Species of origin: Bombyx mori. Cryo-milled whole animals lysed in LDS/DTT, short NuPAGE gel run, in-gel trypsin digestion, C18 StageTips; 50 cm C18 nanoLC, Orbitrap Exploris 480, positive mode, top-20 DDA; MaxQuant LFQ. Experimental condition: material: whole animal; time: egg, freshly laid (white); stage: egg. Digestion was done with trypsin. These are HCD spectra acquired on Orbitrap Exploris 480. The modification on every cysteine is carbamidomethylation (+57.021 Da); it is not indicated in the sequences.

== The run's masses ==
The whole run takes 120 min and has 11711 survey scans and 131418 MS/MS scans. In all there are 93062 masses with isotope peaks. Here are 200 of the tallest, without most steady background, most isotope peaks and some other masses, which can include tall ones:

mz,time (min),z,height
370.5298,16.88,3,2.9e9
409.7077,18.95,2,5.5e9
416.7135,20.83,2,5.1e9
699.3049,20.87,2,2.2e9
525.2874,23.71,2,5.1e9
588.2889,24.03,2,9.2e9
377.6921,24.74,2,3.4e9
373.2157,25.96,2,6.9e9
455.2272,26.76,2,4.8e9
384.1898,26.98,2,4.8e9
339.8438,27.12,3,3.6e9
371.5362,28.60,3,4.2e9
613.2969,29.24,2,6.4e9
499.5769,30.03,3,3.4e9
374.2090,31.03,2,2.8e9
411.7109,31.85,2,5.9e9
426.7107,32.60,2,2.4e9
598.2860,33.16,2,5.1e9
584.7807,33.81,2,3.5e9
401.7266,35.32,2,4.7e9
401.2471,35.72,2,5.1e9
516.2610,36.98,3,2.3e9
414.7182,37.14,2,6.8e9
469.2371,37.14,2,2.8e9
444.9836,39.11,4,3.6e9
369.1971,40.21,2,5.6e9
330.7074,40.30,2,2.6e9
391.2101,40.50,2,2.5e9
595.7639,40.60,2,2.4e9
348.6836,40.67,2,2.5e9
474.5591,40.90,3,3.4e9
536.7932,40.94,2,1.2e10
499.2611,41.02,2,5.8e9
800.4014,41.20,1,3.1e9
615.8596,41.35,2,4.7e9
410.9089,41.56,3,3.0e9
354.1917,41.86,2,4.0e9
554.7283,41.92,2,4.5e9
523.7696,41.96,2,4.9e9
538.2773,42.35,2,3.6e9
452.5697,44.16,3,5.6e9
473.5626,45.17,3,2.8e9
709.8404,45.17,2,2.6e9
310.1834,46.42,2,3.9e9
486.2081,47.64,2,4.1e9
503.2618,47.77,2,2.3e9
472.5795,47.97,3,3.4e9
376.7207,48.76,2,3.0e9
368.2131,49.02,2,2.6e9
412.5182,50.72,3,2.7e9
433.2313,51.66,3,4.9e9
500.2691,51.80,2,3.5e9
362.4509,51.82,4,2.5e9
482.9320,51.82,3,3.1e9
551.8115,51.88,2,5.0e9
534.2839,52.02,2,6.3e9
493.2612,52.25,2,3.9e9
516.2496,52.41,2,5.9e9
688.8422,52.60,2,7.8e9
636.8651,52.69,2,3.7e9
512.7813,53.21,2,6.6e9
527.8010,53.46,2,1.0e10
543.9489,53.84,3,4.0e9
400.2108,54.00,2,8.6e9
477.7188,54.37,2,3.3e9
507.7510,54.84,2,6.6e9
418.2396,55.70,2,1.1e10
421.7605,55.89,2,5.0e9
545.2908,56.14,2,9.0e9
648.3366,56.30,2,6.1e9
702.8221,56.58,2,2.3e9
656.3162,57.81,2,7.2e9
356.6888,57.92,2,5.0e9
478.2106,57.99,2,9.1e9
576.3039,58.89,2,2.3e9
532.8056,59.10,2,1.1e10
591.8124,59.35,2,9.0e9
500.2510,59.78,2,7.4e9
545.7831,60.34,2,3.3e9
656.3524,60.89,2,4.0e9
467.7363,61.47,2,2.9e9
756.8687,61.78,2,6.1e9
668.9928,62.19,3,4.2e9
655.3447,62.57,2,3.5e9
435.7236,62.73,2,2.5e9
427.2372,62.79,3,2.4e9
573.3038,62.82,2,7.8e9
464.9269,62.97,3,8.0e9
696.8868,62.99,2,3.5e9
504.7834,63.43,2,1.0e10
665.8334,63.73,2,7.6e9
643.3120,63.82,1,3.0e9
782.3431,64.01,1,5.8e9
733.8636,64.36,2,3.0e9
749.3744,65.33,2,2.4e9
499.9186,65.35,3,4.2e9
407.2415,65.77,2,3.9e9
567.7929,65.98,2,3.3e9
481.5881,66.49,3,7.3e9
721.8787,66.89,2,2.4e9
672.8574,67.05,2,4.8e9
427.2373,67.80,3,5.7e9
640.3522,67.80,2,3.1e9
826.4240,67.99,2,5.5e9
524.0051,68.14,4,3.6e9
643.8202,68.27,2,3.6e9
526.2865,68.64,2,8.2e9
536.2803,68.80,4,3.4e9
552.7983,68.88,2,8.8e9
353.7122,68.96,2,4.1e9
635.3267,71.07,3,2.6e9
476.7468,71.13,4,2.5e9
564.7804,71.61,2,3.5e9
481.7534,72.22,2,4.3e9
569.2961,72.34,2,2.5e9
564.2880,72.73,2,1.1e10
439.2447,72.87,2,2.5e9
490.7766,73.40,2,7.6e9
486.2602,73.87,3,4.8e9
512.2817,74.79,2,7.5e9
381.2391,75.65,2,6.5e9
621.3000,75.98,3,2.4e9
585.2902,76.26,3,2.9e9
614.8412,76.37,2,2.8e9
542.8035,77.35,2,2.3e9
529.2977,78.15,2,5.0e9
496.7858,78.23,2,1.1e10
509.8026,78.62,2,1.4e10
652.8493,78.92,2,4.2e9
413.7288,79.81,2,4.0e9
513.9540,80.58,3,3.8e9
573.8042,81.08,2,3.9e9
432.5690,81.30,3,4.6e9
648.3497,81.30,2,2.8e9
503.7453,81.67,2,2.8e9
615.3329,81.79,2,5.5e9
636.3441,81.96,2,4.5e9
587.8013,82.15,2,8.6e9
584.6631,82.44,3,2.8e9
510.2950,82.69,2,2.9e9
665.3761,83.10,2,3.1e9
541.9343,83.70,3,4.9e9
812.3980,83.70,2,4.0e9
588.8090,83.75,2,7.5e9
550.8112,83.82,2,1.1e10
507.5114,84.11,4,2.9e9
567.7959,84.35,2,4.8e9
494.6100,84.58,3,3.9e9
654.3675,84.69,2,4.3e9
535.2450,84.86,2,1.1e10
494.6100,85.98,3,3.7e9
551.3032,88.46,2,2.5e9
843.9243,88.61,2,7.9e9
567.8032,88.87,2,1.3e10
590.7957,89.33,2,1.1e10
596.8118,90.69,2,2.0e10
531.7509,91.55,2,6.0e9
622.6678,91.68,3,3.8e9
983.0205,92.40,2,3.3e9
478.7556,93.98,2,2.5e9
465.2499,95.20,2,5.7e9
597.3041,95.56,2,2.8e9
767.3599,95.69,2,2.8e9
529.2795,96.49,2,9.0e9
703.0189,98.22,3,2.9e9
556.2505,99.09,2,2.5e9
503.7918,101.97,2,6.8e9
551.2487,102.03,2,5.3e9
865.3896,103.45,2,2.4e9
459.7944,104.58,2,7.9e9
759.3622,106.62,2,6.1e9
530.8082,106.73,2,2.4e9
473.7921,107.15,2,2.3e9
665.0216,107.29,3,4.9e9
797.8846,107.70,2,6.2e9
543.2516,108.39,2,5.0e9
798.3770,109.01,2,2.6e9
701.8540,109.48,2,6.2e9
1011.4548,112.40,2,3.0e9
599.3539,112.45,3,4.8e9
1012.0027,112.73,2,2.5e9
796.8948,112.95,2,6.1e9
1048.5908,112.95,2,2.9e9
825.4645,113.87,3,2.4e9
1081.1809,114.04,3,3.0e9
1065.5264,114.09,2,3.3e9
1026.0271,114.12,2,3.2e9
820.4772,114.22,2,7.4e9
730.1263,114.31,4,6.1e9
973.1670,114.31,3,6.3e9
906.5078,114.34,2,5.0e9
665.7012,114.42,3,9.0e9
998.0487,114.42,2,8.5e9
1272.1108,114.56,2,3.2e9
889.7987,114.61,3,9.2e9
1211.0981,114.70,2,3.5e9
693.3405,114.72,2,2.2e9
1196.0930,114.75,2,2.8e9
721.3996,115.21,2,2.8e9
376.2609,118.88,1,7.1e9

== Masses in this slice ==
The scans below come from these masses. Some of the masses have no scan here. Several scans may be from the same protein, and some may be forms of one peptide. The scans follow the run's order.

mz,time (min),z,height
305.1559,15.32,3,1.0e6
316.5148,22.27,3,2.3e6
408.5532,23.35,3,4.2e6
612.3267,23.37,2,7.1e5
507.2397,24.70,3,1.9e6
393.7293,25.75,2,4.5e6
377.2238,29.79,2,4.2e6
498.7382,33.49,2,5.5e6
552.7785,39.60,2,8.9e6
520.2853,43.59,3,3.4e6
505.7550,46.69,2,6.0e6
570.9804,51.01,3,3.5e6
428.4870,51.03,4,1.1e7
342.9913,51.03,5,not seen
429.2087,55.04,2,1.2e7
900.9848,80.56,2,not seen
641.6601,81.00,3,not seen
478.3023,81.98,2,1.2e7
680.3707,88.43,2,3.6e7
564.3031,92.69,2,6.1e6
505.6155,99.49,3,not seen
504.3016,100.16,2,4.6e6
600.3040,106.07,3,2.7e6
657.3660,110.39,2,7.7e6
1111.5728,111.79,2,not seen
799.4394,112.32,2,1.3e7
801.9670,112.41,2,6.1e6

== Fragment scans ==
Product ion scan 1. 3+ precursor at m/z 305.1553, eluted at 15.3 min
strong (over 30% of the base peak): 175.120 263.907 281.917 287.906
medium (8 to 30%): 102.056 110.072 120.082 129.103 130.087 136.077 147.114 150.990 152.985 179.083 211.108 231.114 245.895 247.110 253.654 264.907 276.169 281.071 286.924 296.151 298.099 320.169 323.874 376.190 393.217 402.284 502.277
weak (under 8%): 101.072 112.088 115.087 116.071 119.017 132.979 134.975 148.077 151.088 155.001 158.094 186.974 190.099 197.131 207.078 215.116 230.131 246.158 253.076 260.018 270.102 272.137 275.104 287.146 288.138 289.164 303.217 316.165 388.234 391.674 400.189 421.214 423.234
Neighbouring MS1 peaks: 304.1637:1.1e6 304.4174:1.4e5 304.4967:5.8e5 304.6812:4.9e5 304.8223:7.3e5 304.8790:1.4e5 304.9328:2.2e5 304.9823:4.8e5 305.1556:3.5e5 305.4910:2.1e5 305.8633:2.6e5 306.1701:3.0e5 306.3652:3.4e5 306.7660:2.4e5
Likeliest peptide: ICHNVNR at M+1
Certainty: high, 99%
From: GMP synthase (glutamine-hydrolyzing) (A0A8R1WHW2)
Assignments:
y(1) 175.120
y(2) 289.164
y(3) 388.234
y(4) 502.277
y(5) 2+ 320.169
y(6) 2+ 400.189
y(1)-NH3 158.094
y(2)-NH3 272.137
y(6)-NH3 2+ 391.674
imm H 110.072
imm R-NH3 112.088

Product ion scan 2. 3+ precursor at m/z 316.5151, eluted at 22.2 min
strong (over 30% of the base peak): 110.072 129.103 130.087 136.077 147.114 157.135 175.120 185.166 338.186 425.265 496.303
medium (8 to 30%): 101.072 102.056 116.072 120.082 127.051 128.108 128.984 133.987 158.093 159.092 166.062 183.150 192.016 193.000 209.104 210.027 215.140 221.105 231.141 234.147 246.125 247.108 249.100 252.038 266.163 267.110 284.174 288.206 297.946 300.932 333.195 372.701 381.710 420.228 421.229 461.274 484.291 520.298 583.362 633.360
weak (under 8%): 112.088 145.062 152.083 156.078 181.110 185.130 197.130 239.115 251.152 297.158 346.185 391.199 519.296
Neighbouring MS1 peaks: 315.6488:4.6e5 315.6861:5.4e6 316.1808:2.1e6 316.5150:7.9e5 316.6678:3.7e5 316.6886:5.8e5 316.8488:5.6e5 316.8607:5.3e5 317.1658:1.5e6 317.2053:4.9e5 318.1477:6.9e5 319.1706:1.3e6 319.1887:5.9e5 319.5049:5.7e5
Likeliest peptide: ALEHAHLR at M+1
Certainty: high, 99%
From: ABC-type glutathione-S-conjugate transporter (A0A8R2R182)
Assignments:
y(1) 175.120
y(2) 288.206
y(3) 425.265
y(4) 496.303
y(5) 633.360
y(6) 2+ 381.710
b(2) 185.130
y(1)-NH3 158.093
y(6)-H2O 2+ 372.701
a(2) 157.135
imm E 102.056
imm H 110.072
imm R-NH3 112.088

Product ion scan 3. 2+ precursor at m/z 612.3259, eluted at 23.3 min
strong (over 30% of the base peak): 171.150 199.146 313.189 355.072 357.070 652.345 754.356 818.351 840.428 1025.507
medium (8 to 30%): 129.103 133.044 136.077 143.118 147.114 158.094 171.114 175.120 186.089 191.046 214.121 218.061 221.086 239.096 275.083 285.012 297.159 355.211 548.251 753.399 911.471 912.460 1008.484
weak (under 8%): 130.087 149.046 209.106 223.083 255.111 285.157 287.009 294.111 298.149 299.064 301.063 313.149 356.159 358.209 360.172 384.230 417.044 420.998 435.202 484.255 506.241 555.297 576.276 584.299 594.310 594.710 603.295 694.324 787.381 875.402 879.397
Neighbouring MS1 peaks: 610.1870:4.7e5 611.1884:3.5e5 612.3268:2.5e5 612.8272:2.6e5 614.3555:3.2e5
Likeliest peptide: VVNASTPAEHAK
Certainty: high, 99%
From: GMP synthase (glutamine-hydrolyzing) (A0A8R1WHW2)
Assignments:
y(1) 147.114
y(3) 355.211
y(4) 484.255
y(5) 555.297
y(6) 652.345
y(7) 753.399
y(8) 840.428
y(9) 911.471
y(10) 1025.507
b(2) 199.146
b(3) 313.189
b(4) 384.230
y(1)-H2O 129.103
y(1)-NH3 130.087
y(10)-NH3 1008.484
a(2) 171.150
int. NA-CO 158.094
int. NA 186.089
int. HA 209.106
int. VN 214.121
int. VNA 285.157
int. PAEH 435.202
int. PAEHA 506.241

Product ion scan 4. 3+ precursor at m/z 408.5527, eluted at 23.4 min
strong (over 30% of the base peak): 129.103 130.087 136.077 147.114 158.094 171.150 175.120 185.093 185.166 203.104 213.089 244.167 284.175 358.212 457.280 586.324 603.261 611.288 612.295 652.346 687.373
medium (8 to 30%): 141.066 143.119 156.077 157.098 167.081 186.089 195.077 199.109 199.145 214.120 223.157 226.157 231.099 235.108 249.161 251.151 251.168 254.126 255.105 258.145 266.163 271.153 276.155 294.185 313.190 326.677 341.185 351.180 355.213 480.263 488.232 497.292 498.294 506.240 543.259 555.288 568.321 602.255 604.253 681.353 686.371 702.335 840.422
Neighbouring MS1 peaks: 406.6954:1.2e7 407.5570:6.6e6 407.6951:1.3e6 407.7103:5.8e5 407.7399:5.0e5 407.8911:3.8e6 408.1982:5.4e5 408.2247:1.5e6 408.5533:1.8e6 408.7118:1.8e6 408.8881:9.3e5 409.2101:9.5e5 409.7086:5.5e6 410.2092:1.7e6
The same neutral mass as scan 3, in a different charge state and at about the same time. Recurring here: scan 3's b(2), b(3), y(1), y(3), y(5), y(6) and y(8).
Likeliest peptide: VVNASTPAEHAK
Certainty: fairly high, 95%
From: GMP synthase (glutamine-hydrolyzing) (A0A8R1WHW2)
Assignments:
y(1) 147.114
y(3) 355.213
y(5) 555.288
y(6) 652.346
y(6) 2+ 326.677
y(8) 840.422
b(2) 199.145
b(3) 313.190
y(1)-H2O 129.103
y(1)-NH3 130.087
a(2) 171.150

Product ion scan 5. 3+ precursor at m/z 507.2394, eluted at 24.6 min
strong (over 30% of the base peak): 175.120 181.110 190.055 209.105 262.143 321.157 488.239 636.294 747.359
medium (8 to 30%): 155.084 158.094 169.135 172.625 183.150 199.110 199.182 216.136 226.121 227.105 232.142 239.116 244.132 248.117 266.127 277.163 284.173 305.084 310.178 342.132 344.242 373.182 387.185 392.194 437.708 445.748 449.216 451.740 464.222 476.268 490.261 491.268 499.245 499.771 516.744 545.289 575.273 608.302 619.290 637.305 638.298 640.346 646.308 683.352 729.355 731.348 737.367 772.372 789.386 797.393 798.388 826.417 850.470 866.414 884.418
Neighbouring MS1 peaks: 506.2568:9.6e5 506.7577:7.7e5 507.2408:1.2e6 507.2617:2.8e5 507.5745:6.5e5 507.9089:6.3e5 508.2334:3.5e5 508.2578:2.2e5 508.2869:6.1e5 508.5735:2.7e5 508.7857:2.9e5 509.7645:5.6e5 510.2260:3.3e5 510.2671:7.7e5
Likeliest peptide: HAGPLCHTASPEDK
Certainty: high, 99%
From: GMP synthase (glutamine-hydrolyzing) (A0A8R1WHW2)
Assignments:
y(2) 262.143
y(4) 488.239
y(5) 575.273
y(6) 646.308
y(7) 747.359
y(8) 884.418
b(2) 209.105
b(3) 266.127
b(5) 476.268
b(6) 636.294
b(7) 2+ 387.185
b(8) 2+ 437.708
b(10) 2+ 516.744
y(2)-H2O 244.132
y(7)-H2O 729.355
y(8)-H2O 866.414
y(11)-NH3 2+ 619.290
b(3)-H2O 248.117
b(9)-H2O 2+ 464.222
a(2) 181.110
a(6) 608.302
int. GP 155.084
int. PE-CO 199.110
int. AGP 226.121
int. PE 227.105
int. HT 239.116
int. PED 342.132

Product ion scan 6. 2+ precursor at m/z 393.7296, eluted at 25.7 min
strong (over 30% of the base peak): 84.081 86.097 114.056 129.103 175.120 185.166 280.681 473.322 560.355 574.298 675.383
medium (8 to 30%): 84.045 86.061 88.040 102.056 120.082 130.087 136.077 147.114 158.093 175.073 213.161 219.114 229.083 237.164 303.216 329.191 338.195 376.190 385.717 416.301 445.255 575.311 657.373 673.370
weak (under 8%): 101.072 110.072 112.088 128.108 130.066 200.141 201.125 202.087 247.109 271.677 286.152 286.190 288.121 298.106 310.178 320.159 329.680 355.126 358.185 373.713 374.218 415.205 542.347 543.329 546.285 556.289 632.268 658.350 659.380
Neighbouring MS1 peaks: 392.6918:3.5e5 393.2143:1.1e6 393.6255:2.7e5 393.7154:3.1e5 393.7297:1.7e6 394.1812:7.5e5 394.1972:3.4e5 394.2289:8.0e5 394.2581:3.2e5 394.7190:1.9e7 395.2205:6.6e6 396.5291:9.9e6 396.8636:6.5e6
Likeliest peptide: IVEAAAGR
Certainty: high, 99%
From: ABC-type glutathione-S-conjugate transporter (A0A8R2R182)
Assignments:
y(1) 175.120
y(4) 374.218
y(5) 445.255
y(6) 574.298
y(7) 673.370
b(2) 213.161
y(1)-NH3 158.093
y(3)-NH3 286.152
y(6)-H2O 556.289
a(2) 185.166
imm E-H2O 84.045
imm L/I 86.097
imm E 102.056
imm R-NH3 112.088

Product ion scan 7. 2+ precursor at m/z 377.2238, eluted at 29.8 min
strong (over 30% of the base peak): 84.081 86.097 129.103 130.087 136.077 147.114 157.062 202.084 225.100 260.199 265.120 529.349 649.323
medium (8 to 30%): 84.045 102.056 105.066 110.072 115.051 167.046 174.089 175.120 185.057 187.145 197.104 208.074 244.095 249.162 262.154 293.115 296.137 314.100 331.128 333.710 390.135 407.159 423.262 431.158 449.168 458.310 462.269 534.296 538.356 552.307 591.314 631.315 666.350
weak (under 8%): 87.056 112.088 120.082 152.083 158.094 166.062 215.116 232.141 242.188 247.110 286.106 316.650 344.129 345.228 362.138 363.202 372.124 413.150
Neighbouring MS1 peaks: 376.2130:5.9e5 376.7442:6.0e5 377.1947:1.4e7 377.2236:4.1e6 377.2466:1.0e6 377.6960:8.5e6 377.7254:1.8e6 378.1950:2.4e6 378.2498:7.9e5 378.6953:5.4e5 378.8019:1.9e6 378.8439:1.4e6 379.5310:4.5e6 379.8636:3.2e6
Likeliest peptide: SHALLGR
Certainty: high, 99%
From: GMP synthase (glutamine-hydrolyzing) (A0A8R1WHW2)
Assignments:
y(1) 175.120
y(2) 232.141
y(3) 345.228
y(4) 458.310
y(5) 529.349
y(6) 2+ 333.710
b(2) 225.100
b(3) 296.137
y(1)-NH3 158.094
y(2)-NH3 215.116
a(2) 197.104
imm L/I 86.097
imm H 110.072
imm R-NH3 112.088

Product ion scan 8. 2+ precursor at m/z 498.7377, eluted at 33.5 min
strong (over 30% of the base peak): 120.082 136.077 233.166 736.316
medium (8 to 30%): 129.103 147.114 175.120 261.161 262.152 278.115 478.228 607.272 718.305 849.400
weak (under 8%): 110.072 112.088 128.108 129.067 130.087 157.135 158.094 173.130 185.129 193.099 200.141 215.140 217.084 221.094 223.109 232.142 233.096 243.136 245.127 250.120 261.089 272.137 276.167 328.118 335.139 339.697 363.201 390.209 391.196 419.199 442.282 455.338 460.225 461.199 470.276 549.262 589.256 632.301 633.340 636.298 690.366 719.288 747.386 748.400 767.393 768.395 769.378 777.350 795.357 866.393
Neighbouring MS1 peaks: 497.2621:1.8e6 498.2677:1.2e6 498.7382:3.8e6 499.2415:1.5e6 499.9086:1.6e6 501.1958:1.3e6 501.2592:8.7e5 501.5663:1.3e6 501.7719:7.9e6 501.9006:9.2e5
Likeliest peptide: FIEESESR
Certainty: high, 99%
From: ABC-type glutathione-S-conjugate transporter (A0A8R2R182)
Assignments:
y(1) 175.120
y(2) 262.152
y(3) 391.196
y(4) 478.228
y(5) 607.272
y(6) 736.316
y(7) 849.400
b(2) 261.161
b(3) 390.209
y(1)-NH3 158.094
y(2)-NH3 245.127
y(4)-NH3 461.199
y(5)-H2O 589.256
y(6)-H2O 718.305
y(6)-NH3 719.288
a(2) 233.166
int. IE-CO 215.140
int. ES 217.084
int. IE 243.136
imm R-NH3 112.088
imm F 120.082
Probable co-eluting peptide: DRVVYGGNSADSTR, charge 3, m/z 499.58; its peaks: b(2) 272.137, y(2) 276.167, y(3) 363.201, b(4) 470.276, b(5) 633.340, y(6) 636.298, b(6) 690.366, b(7) 747.386

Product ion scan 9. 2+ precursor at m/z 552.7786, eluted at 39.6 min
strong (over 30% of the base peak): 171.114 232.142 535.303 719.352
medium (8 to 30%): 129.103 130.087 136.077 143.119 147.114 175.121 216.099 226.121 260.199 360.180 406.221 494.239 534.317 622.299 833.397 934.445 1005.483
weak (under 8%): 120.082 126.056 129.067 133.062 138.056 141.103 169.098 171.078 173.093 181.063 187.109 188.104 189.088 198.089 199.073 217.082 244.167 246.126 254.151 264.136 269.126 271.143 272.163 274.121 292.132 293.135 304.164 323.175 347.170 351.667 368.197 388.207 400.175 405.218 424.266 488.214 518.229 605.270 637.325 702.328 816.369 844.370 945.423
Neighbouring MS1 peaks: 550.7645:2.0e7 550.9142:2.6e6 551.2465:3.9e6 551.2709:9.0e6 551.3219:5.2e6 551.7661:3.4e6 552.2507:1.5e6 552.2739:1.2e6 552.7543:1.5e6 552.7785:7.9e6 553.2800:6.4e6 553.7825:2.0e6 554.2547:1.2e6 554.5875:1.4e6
Likeliest peptide: VATNPQFDGR
Certainty: high, 99%
From: GB1/RHD3-type G domain-containing protein (A0A8R2GAG9)
Assignments:
y(1) 175.121
y(2) 232.142
y(3) 347.170
y(4) 494.239
y(5) 622.299
y(6) 719.352
y(6) 2+ 360.180
y(7) 833.397
y(8) 934.445
y(9) 1005.483
b(2) 171.114
b(3) 272.163
y(5)-NH3 605.270
y(6)-NH3 702.328
y(6)-NH3 2+ 351.667
y(7)-NH3 816.369
b(3)-H2O 254.151
b(4)-H2O 368.197
a(2) 143.119
a(3) 244.167
int. AT 173.093
int. TN-CO 188.104
int. TN-H2O 198.089
int. TN 216.099
int. PQ 226.121
int. PQFD 488.214
imm F 120.082

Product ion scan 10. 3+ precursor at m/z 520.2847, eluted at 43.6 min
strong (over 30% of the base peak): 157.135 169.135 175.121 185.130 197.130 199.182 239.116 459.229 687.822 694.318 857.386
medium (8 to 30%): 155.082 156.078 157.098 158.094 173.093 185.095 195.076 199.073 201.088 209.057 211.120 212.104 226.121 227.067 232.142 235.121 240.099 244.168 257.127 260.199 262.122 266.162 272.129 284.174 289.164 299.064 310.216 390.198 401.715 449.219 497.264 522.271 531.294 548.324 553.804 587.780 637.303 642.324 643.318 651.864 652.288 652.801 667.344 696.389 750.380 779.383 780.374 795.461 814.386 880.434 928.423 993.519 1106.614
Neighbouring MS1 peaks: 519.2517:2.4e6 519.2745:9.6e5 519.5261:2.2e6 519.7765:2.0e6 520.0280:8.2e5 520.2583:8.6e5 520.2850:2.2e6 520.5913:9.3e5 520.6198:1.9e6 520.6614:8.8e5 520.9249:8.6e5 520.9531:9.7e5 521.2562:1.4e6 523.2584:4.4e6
Likeliest peptide: QQPVLLTHGDSVHK
Certainty: high, 99%
From: GMP synthase (glutamine-hydrolyzing) (A0A8R1WHW2)
Assignments:
y(2) 284.174
y(6) 642.324
y(7) 779.383
y(7) 2+ 390.198
y(8) 880.434
y(9) 993.519
y(9) 2+ 497.264
y(10) 1106.614
y(10) 2+ 553.804
y(12) 2+ 651.864
b(2) 257.127
y(2)-H2O 266.162
b(2)-H2O 239.116
b(2)-NH3 240.099
b(5)-H2O 548.324

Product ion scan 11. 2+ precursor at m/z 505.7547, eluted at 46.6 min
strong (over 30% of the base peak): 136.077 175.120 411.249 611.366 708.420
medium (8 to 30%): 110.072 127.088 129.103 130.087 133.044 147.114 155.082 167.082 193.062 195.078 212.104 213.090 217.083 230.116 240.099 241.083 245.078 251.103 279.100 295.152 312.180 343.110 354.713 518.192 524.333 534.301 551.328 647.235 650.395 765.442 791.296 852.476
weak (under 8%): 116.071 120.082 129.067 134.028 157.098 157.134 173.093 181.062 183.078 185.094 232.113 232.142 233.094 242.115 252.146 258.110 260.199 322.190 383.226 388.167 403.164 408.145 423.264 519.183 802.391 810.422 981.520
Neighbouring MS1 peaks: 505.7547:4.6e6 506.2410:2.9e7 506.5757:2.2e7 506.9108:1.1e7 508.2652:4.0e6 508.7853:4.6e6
Likeliest peptide: EACVQYIK
Certainty: high, 99%
From: GMP synthase (glutamine-hydrolyzing) (A0A8R1WHW2)
Assignments:
y(1) 147.114
y(2) 260.199
y(3) 423.264
y(4) 551.328
y(5) 650.395
y(6) 810.422
y(1)-H2O 129.103
y(1)-NH3 130.087
y(4)-NH3 534.301
b(2)-H2O 183.078
b(3)-H2O 343.110
a(2) 173.093
int. CVQ 388.167
imm C(cam) 133.044
imm Y 136.077
Probable co-eluting peptide: QEYDESGPSIVHR, charge 3, m/z 506.24; its peaks: y(1) 175.120, b(2) 258.110, y(2) 312.180, y(3) 411.249, y(4) 524.333, y(5) 611.366, y(6) 708.420, y(7) 765.442, y(8) 852.476, y(9) 981.520

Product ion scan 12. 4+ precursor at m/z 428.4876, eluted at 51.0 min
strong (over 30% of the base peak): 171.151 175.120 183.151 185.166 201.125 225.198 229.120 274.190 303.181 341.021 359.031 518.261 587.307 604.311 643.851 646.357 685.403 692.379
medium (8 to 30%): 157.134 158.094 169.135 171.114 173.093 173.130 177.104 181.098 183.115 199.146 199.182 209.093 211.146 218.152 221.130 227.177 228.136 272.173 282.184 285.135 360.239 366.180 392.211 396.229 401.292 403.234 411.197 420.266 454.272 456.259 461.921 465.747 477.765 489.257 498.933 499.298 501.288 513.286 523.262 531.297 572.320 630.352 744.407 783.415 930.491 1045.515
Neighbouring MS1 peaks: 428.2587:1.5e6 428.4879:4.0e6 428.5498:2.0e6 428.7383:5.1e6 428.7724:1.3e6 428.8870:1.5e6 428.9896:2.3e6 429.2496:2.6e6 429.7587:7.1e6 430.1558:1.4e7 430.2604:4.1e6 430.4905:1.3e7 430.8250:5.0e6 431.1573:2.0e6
Likeliest peptide: VVEPLKDFHKDEVR
Certainty: high, 99%
From: GMP synthase (glutamine-hydrolyzing) (A0A8R1WHW2)
Assignments:
y(1) 175.120
y(2) 274.190
y(3) 403.234
y(4) 518.261
y(5) 646.357
y(6) 783.415
y(6) 2+ 392.211
y(7) 930.491
y(7) 2+ 465.747
y(8) 1045.515
y(8) 2+ 523.262
y(9) 2+ 587.307
y(10) 2+ 643.851
y(11) 2+ 692.379
y(11) 3+ 461.921
b(2) 199.146
y(1)-NH3 158.094
a(2) 171.151
int. PLKD 454.272

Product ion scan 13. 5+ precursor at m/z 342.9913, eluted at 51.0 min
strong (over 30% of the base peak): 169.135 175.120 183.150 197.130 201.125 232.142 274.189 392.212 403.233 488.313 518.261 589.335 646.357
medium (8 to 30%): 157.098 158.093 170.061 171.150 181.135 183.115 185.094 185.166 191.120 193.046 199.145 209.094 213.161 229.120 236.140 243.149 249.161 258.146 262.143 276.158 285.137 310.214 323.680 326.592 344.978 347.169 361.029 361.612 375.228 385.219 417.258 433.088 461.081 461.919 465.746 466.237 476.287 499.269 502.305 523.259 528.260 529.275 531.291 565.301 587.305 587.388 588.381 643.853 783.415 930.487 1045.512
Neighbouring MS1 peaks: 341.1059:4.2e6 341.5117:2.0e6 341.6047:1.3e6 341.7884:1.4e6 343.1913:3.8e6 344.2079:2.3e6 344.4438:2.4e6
Same neutral mass as scan 12, at another charge and at about the same time. Shared peaks include scan 12's y(6) 2+, y(7), y(7) 2+, y(8), y(8) 2+, y(9) 2+, y(10) 2+ and y(11) 3+.
Likeliest peptide: VVEPLKDFHKDEVR
Certainty: high, 99%
From: GMP synthase (glutamine-hydrolyzing) (A0A8R1WHW2)
Assignments:
y(1) 175.120
y(2) 274.189
y(3) 403.233
y(4) 518.261
y(5) 646.357
y(5) 2+ 323.680
y(6) 783.415
y(6) 2+ 392.212
y(7) 930.487
y(7) 2+ 465.746
y(8) 1045.512
y(8) 2+ 523.259
y(9) 2+ 587.305
y(10) 2+ 643.853
y(11) 3+ 461.919
b(2) 199.145
y(1)-NH3 158.093
y(3)-H2O 385.219
b(2)-H2O 181.135
a(2) 171.150
int. KDFH 528.260

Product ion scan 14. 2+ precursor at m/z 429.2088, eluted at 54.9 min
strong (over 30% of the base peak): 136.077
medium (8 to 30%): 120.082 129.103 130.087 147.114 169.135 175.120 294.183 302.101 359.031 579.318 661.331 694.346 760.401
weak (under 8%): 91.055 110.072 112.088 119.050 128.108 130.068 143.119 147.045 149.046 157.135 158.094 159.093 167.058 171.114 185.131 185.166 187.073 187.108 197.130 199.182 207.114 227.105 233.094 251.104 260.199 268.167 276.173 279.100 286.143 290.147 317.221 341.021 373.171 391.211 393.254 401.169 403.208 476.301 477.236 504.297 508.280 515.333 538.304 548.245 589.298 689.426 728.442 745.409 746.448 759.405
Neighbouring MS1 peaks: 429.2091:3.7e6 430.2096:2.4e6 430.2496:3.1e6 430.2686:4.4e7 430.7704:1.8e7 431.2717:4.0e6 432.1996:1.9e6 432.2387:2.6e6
Likeliest peptide: YDADVFK
Certainty: high, 99%
From: GMP synthase (glutamine-hydrolyzing) (A0A8R1WHW2)
Assignments:
y(1) 147.114
y(2) 294.183
y(3) 393.254
y(4) 508.280
y(5) 579.318
y(6) 694.346
b(2) 279.100
y(1)-H2O 129.103
y(1)-NH3 130.087
y(2)-H2O 276.173
a(2) 251.104
int. DA 187.073
int. ADV 286.143
int. DAD 302.101
int. DADV 401.169
imm F 120.082
imm Y 136.077

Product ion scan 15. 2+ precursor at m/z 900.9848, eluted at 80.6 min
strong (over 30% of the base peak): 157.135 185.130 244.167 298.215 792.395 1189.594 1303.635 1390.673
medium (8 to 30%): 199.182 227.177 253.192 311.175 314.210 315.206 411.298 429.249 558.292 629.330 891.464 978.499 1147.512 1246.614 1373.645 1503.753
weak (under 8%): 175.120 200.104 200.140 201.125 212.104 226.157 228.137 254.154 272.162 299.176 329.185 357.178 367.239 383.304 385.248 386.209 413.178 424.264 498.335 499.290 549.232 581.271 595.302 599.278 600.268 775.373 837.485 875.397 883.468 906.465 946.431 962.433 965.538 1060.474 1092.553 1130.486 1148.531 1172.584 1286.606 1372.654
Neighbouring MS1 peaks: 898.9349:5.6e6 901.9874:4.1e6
Likeliest peptide: AIIISGGPNSVYAENAPK
Certainty: high, 99%
From: GMP synthase (glutamine-hydrolyzing) (A0A8R1WHW2)
Assignments:
y(2) 244.167
y(3) 315.206
y(4) 429.249
y(5) 558.292
y(6) 629.330
y(7) 792.395
y(8) 891.464
y(9) 978.499
y(11) 1189.594
y(11) 2+ 595.302
y(12) 1246.614
y(13) 1303.635
y(14) 1390.673
y(15) 1503.753
b(2) 185.130
b(3) 298.215
b(4) 411.298
b(5) 498.335
y(2)-H2O 226.157
y(7)-NH3 775.373
y(13)-NH3 1286.606
y(14)-H2O 1372.654
y(14)-NH3 1373.645
a(2) 157.135
a(4) 383.304
int. II-CO 199.182
int. IS 201.125
int. PN 212.104
int. II 227.177
int. IIS 314.210

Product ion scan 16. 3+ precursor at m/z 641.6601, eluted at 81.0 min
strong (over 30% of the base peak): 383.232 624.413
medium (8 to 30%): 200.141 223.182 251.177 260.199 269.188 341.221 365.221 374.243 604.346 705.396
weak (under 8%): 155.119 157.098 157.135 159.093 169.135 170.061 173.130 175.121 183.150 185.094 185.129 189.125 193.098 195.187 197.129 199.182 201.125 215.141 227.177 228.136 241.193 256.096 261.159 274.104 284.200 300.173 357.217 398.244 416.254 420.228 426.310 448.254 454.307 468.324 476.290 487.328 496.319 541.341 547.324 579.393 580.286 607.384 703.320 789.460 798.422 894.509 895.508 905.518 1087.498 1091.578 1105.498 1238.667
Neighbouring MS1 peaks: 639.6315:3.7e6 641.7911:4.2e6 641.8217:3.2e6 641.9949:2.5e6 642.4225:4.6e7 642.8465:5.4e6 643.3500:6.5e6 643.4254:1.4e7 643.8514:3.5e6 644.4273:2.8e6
Likeliest peptide: SPIYSHFGESITGASTIR
Certainty: fairly high, 90%
From: ABC-type glutathione-S-conjugate transporter (A0A8R2R182)
Assignments:
y(1) 175.121
y(4) 476.290
y(5) 547.324
y(6) 604.346
y(7) 705.396
y(9) 905.518
y(11) 1091.578
b(2) 185.094
b(10) 1105.498
b(10)-H2O 1087.498
a(2) 157.098

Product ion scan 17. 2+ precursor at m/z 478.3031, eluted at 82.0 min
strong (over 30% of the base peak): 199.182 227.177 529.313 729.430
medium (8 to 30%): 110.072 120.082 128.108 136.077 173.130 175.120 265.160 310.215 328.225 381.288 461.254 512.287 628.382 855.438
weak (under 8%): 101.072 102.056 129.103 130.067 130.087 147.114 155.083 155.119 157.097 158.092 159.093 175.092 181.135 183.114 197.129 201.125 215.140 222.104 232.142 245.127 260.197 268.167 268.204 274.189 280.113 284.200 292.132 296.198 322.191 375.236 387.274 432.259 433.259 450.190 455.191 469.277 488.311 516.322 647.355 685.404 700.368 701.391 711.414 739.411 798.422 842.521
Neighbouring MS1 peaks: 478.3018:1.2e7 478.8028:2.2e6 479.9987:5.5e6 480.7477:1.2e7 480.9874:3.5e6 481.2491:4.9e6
Likeliest peptide: LLTVPGISR
Certainty: high, 99%
From: GMP synthase (glutamine-hydrolyzing) (A0A8R1WHW2)
Assignments:
y(1) 175.120
y(3) 375.236
y(4) 432.259
y(5) 529.313
y(5) 2+ 265.160
y(6) 628.382
y(7) 729.430
y(8) 842.521
b(2) 227.177
b(3) 328.225
y(1)-NH3 158.092
y(2)-NH3 245.127
y(5)-NH3 512.287
y(7)-H2O 711.414
b(3)-H2O 310.215
a(2) 199.182
int. PG 155.083
int. TV-CO 173.130
int. TV-H2O 183.114
int. VP 197.129
int. TV 201.125
int. LT 215.140
int. PGI 268.167

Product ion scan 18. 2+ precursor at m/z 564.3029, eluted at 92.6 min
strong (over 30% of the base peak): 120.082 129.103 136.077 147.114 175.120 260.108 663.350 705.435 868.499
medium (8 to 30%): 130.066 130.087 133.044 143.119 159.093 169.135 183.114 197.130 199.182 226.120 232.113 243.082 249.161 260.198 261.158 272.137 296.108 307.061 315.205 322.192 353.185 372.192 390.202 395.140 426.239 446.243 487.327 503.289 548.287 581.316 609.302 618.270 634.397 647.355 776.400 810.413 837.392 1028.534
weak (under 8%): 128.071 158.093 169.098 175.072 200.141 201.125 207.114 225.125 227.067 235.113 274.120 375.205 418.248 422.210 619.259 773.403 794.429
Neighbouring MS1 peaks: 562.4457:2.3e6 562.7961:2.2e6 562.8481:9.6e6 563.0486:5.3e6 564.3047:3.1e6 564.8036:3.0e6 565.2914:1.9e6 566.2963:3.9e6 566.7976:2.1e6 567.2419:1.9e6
Likeliest peptide: VCYAFGGLIK
Certainty: high, 99%
From: GMP synthase (glutamine-hydrolyzing) (A0A8R1WHW2)
Assignments:
y(1) 147.114
y(2) 260.198
y(5) 487.327
y(6) 634.397
y(7) 705.435
y(8) 868.499
y(9) 1028.534
b(2) 260.108
y(1)-H2O 129.103
y(1)-NH3 130.087
y(8)-NH3 2+ 426.239
a(2) 232.113
int. FGGL 375.205
int. CYA 395.140
imm F 120.082
imm C(cam) 133.044
imm Y 136.077

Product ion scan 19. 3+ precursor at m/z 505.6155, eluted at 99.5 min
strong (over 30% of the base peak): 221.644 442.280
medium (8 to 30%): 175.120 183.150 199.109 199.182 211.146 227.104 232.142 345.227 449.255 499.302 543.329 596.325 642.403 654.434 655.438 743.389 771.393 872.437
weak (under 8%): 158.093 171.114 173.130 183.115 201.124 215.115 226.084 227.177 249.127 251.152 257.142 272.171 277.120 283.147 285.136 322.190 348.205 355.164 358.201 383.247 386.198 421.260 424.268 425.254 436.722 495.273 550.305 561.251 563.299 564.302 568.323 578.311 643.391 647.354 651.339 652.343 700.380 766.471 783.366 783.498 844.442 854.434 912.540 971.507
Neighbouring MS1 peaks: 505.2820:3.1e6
Likeliest peptide: TPLHFFEVTPIGR at M+1
Certainty: high, 99%
From: a variant or close relative of ABC-type glutathione-S-conjugate transporter (A0A8R2R182)
Assignments:
y(1) 175.120
y(2) 232.142
y(3) 345.227
y(4) 442.280
y(4) 2+ 221.644
y(5) 543.329
y(5) 2+ 272.171
y(6) 642.403
b(2) 199.109
b(4) 449.255
b(5) 596.325
b(6) 743.389
b(7) 872.437
b(7) 2+ 436.722
b(8) 971.507
y(1)-NH3 158.093
y(2)-NH3 215.115
y(4)-H2O 424.268
y(4)-NH3 425.254
b(5)-H2O 578.311
b(7)-H2O 854.434
a(2) 171.114
a(4) 421.260
a(7) 844.442
int. VT-CO 173.130
int. VT-H2O 183.115
int. PL-CO 183.150
int. VT 201.124
int. PL 211.146
int. FE-CO 249.127
int. LH 251.152
int. HF-CO 257.142
int. FE 277.120
int. HF 285.136
int. PLH 348.205
int. PLHF 495.273
int. HFFE 561.251
int. PLHFFE 771.393

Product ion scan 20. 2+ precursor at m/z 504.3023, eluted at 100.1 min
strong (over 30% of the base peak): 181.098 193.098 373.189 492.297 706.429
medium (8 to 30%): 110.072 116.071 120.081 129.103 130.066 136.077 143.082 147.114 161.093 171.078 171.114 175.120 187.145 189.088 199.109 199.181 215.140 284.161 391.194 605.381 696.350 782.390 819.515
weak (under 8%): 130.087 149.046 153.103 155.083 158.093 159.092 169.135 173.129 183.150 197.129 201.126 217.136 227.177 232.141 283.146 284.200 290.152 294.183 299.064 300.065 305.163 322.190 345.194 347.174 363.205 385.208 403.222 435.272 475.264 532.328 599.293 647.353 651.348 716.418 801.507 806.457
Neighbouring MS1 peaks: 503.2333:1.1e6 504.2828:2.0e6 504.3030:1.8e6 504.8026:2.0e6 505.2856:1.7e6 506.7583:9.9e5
Likeliest peptide: STLTLGLFR
Certainty: high, 99%
From: ABC-type glutathione-S-conjugate transporter (A0A8R2R182)
Assignments:
y(1) 175.120
y(2) 322.190
y(3) 435.272
y(4) 492.297
y(5) 605.381
y(6) 706.429
y(7) 819.515
b(2) 189.088
b(4) 403.222
y(1)-NH3 158.093
y(2)-NH3 305.163
y(7)-H2O 801.507
b(2)-H2O 171.078
b(3)-H2O 284.161
b(4)-H2O 385.208
a(2) 161.093
int. LGL 284.200
imm F 120.081

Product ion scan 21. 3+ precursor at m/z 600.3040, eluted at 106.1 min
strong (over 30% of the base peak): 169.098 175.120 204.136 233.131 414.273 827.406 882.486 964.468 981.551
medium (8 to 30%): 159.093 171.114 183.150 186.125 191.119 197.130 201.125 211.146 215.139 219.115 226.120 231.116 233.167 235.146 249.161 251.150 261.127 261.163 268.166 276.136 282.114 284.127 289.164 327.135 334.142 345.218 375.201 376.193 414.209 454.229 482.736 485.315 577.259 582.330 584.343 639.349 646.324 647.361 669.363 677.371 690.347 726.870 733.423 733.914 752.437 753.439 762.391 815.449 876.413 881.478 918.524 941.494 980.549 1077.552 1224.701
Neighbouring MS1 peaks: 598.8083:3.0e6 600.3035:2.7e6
Likeliest peptide: GAFADFLLHHLSDAER
Certainty: high, 99%
From: a variant or close relative of ABC-type glutathione-S-conjugate transporter (A0A8R2R182)
Assignments:
y(1) 175.120
y(3) 375.201
y(5) 577.259
y(6) 690.347
y(7) 827.406
y(7) 2+ 414.209
y(8) 964.468
y(8) 2+ 482.736
y(9) 1077.552
y(12) 2+ 726.870
y(13) 2+ 762.391
b(3) 276.136
int. FAD 334.142

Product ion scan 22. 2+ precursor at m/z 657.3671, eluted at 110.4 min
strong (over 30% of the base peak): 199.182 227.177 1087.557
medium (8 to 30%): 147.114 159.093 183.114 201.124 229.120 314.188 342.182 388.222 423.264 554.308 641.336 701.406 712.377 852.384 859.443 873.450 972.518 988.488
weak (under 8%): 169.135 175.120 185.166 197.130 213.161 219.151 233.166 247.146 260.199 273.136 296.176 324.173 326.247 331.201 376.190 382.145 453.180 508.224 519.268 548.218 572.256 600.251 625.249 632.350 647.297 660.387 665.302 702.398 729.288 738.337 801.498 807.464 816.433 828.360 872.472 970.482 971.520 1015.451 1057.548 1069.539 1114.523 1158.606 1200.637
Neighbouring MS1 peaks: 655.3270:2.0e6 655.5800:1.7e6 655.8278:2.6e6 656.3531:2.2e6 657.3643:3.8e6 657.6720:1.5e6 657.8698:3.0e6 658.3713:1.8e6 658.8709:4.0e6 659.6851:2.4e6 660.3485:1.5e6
Likeliest peptide: IIVEFASMYLK
Certainty: high, 99%
From: GMP synthase (glutamine-hydrolyzing) (A0A8R1WHW2)
Assignments:
y(1) 147.114
y(2) 260.199
y(3) 423.264
y(4) 554.308
y(5) 641.336
y(6) 712.377
y(7) 859.443
y(8) 988.488
y(9) 1087.557
y(10) 1200.637
b(2) 227.177
b(3) 326.247
y(8)-H2O 970.482
y(9)-H2O 1069.539
a(2) 199.182
int. IV-CO 185.166
int. VE-CO 201.124
int. IV 213.161
int. VE 229.120
int. VEF 376.190
int. SMY 382.145
int. ASMY 453.180

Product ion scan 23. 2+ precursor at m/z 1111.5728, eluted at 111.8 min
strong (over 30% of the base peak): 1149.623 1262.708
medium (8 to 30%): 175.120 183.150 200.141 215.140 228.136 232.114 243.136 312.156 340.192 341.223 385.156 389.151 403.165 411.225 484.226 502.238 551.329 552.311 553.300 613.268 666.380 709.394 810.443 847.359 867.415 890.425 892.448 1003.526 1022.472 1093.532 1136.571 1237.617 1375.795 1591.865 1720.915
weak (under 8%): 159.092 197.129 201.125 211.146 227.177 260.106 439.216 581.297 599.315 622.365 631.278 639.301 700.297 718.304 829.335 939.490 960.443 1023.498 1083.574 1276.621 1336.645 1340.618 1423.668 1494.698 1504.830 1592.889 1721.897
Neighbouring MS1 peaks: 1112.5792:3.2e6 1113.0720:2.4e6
Likeliest peptide: ELCVESEILPLETSAYQLK
Certainty: high, 99%
From: GMP synthase (glutamine-hydrolyzing) (A0A8R1WHW2)
Assignments:
y(4) 551.329
y(5) 622.365
y(6) 709.394
y(7) 810.443
y(8) 939.490
y(10) 1149.623
y(11) 1262.708
y(12) 1375.795
y(13) 1504.830
y(14) 1591.865
y(15) 1720.915
b(2) 243.136
b(3) 403.165
b(4) 502.238
b(5) 631.278
b(7) 847.359
b(8) 960.443
b(3)-H2O 385.156
b(4)-H2O 484.226
b(5)-H2O 613.268
b(6)-H2O 700.297
a(2) 215.140
int. LP-CO 183.150
int. LP 211.146
int. IL 227.177
int. CV-CO 232.114
int. CV 260.106
int. PLE 340.192
int. CVE 389.151
Probable co-eluting peptide: NILIASGSEVTPFPGVTFDEK, charge 2, m/z 1111.08; its peaks: b(2) 228.136, b(3) 341.223, y(5) 639.301, y(8) 892.448, y(10) 1136.571, y(11) 1237.617

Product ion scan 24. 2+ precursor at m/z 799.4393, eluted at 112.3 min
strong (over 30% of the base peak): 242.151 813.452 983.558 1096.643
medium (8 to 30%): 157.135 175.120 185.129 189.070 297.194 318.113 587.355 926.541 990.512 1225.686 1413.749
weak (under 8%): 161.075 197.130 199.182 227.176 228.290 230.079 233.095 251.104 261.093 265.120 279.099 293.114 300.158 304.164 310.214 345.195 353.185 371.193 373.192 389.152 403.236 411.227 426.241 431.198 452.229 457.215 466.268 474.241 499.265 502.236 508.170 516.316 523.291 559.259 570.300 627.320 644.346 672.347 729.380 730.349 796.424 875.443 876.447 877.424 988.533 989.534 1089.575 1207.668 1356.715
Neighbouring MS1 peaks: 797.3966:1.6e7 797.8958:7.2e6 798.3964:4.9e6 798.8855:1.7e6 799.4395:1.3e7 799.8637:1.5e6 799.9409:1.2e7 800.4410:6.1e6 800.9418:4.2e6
Likeliest peptide: ALGMELGLPEALVER
Certainty: high, 99%
From: GMP synthase (glutamine-hydrolyzing) (A0A8R1WHW2)
Assignments:
y(1) 175.120
y(2) 304.164
y(3) 403.236
y(4) 516.316
y(5) 587.355
y(7) 813.452
y(8) 926.541
y(9) 983.558
y(10) 1096.643
y(11) 1225.686
y(12) 1356.715
y(13) 1413.749
b(2) 185.129
b(3) 242.151
b(4) 373.192
b(5) 502.236
b(7) 672.347
y(7)-NH3 796.424
y(11)-H2O 1207.668
a(2) 157.135
a(4) 345.195
a(5) 474.241
a(7) 644.346
int. GM-CO 161.075
int. GM 189.070
int. ME-CO 233.095
int. ME 261.093
int. ELG 300.158
int. GME 318.113
int. LPEA 411.227
int. LGME 431.198
Probable co-eluting peptide: YDNDVLFYIYNR, charge 2, m/z 797.89; its peaks: b(2) 279.099, y(3) 452.229, b(4) 508.170, y(6) 875.443, y(7) 988.533

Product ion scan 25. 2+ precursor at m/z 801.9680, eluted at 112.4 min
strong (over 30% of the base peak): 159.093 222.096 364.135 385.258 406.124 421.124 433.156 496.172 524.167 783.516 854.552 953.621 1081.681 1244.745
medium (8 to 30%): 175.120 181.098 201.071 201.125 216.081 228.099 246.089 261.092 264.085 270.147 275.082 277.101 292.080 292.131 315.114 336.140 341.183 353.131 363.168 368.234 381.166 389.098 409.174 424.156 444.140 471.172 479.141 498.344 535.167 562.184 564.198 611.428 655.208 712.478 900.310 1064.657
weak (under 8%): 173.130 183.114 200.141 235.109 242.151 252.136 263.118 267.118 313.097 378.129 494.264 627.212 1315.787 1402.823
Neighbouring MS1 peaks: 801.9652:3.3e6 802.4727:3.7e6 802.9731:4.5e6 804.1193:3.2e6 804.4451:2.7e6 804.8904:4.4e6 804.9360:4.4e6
Likeliest peptide: ISSAYQVAATLLPIR
Certainty: high, 99%
From: GMP synthase (glutamine-hydrolyzing) (A0A8R1WHW2)
Assignments:
y(1) 175.120
y(3) 385.258
y(4) 498.344
y(5) 611.428
y(6) 712.478
y(7) 783.516
y(8) 854.552
y(9) 953.621
y(10) 1081.681
y(11) 1244.745
y(12) 1315.787
y(13) 1402.823
b(2) 201.125
y(3)-NH3 368.234
y(10)-NH3 1064.657
b(2)-H2O 183.114
b(3)-H2O 270.147
b(4)-H2O 341.183
a(2) 173.130
int. VAA 242.151
int. AYQ 363.168
int. SSAY 409.174

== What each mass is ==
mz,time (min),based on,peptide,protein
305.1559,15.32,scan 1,ICHNVNR at M+1,GMP synthase (glutamine-hydrolyzing) (A0A8R1WHW2)
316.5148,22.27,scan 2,ALEHAHLR at M+1,ABC-type glutathione-S-conjugate transporter (A0A8R2R182)
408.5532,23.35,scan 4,VVNASTPAEHAK,GMP synthase (glutamine-hydrolyzing) (A0A8R1WHW2)
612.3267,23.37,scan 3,VVNASTPAEHAK,GMP synthase (glutamine-hydrolyzing) (A0A8R1WHW2)
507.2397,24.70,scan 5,HAGPLCHTASPEDK,GMP synthase (glutamine-hydrolyzing) (A0A8R1WHW2)
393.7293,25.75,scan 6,IVEAAAGR,ABC-type glutathione-S-conjugate transporter (A0A8R2R182)
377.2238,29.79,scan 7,SHALLGR,GMP synthase (glutamine-hydrolyzing) (A0A8R1WHW2)
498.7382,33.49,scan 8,FIEESESR,ABC-type glutathione-S-conjugate transporter (A0A8R2R182)
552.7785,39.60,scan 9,VATNPQFDGR,GB1/RHD3-type G domain-containing protein (A0A8R2GAG9)
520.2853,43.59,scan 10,QQPVLLTHGDSVHK,GMP synthase (glutamine-hydrolyzing) (A0A8R1WHW2)
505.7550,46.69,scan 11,EACVQYIK,GMP synthase (glutamine-hydrolyzing) (A0A8R1WHW2)
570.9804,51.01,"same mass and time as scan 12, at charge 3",VVEPLKDFHKDEVR,GMP synthase (glutamine-hydrolyzing) (A0A8R1WHW2)
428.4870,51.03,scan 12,VVEPLKDFHKDEVR,GMP synthase (glutamine-hydrolyzing) (A0A8R1WHW2)
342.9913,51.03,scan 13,VVEPLKDFHKDEVR,GMP synthase (glutamine-hydrolyzing) (A0A8R1WHW2)
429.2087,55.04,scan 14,YDADVFK,GMP synthase (glutamine-hydrolyzing) (A0A8R1WHW2)
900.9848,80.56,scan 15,AIIISGGPNSVYAENAPK,GMP synthase (glutamine-hydrolyzing) (A0A8R1WHW2)
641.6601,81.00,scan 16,SPIYSHFGESITGASTIR,ABC-type glutathione-S-conjugate transporter (A0A8R2R182)
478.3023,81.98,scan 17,LLTVPGISR,GMP synthase (glutamine-hydrolyzing) (A0A8R1WHW2)
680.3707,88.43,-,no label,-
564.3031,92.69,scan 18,VCYAFGGLIK,GMP synthase (glutamine-hydrolyzing) (A0A8R1WHW2)
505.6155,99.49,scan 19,TPLHFFEVTPIGR at M+1,a variant or close relative of ABC-type glutathione-S-conjugate transporter (A0A8R2R182)
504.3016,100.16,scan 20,STLTLGLFR,ABC-type glutathione-S-conjugate transporter (A0A8R2R182)
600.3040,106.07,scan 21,GAFADFLLHHLSDAER,a variant or close relative of ABC-type glutathione-S-conjugate transporter (A0A8R2R182)
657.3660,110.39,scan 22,IIVEFASMYLK,GMP synthase (glutamine-hydrolyzing) (A0A8R1WHW2)
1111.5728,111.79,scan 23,ELCVESEILPLETSAYQLK,GMP synthase (glutamine-hydrolyzing) (A0A8R1WHW2)
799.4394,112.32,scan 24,ALGMELGLPEALVER,GMP synthase (glutamine-hydrolyzing) (A0A8R1WHW2)
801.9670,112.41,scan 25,ISSAYQVAATLLPIR,GMP synthase (glutamine-hydrolyzing) (A0A8R1WHW2)

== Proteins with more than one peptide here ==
- Scans 1, 3, 4, 5, 7, 10, 11, 12, 13, 14, 15, 17, 18, 22, 23, 24 and 25: 15 peptides of GMP synthase (glutamine-hydrolyzing) (A0A8R1WHW2). These scans cover residues 42-60, 66-90, 141-154, 220-227, 316-329, 400-428, 461-490, 494-508, 547-563 and 664-672 of its 688 residues.
- Scans 2, 6, 8, 16, 19, 20 and 21: 7 peptides of ABC-type glutathione-S-conjugate transporter (A0A8R2R182) or of its close relatives.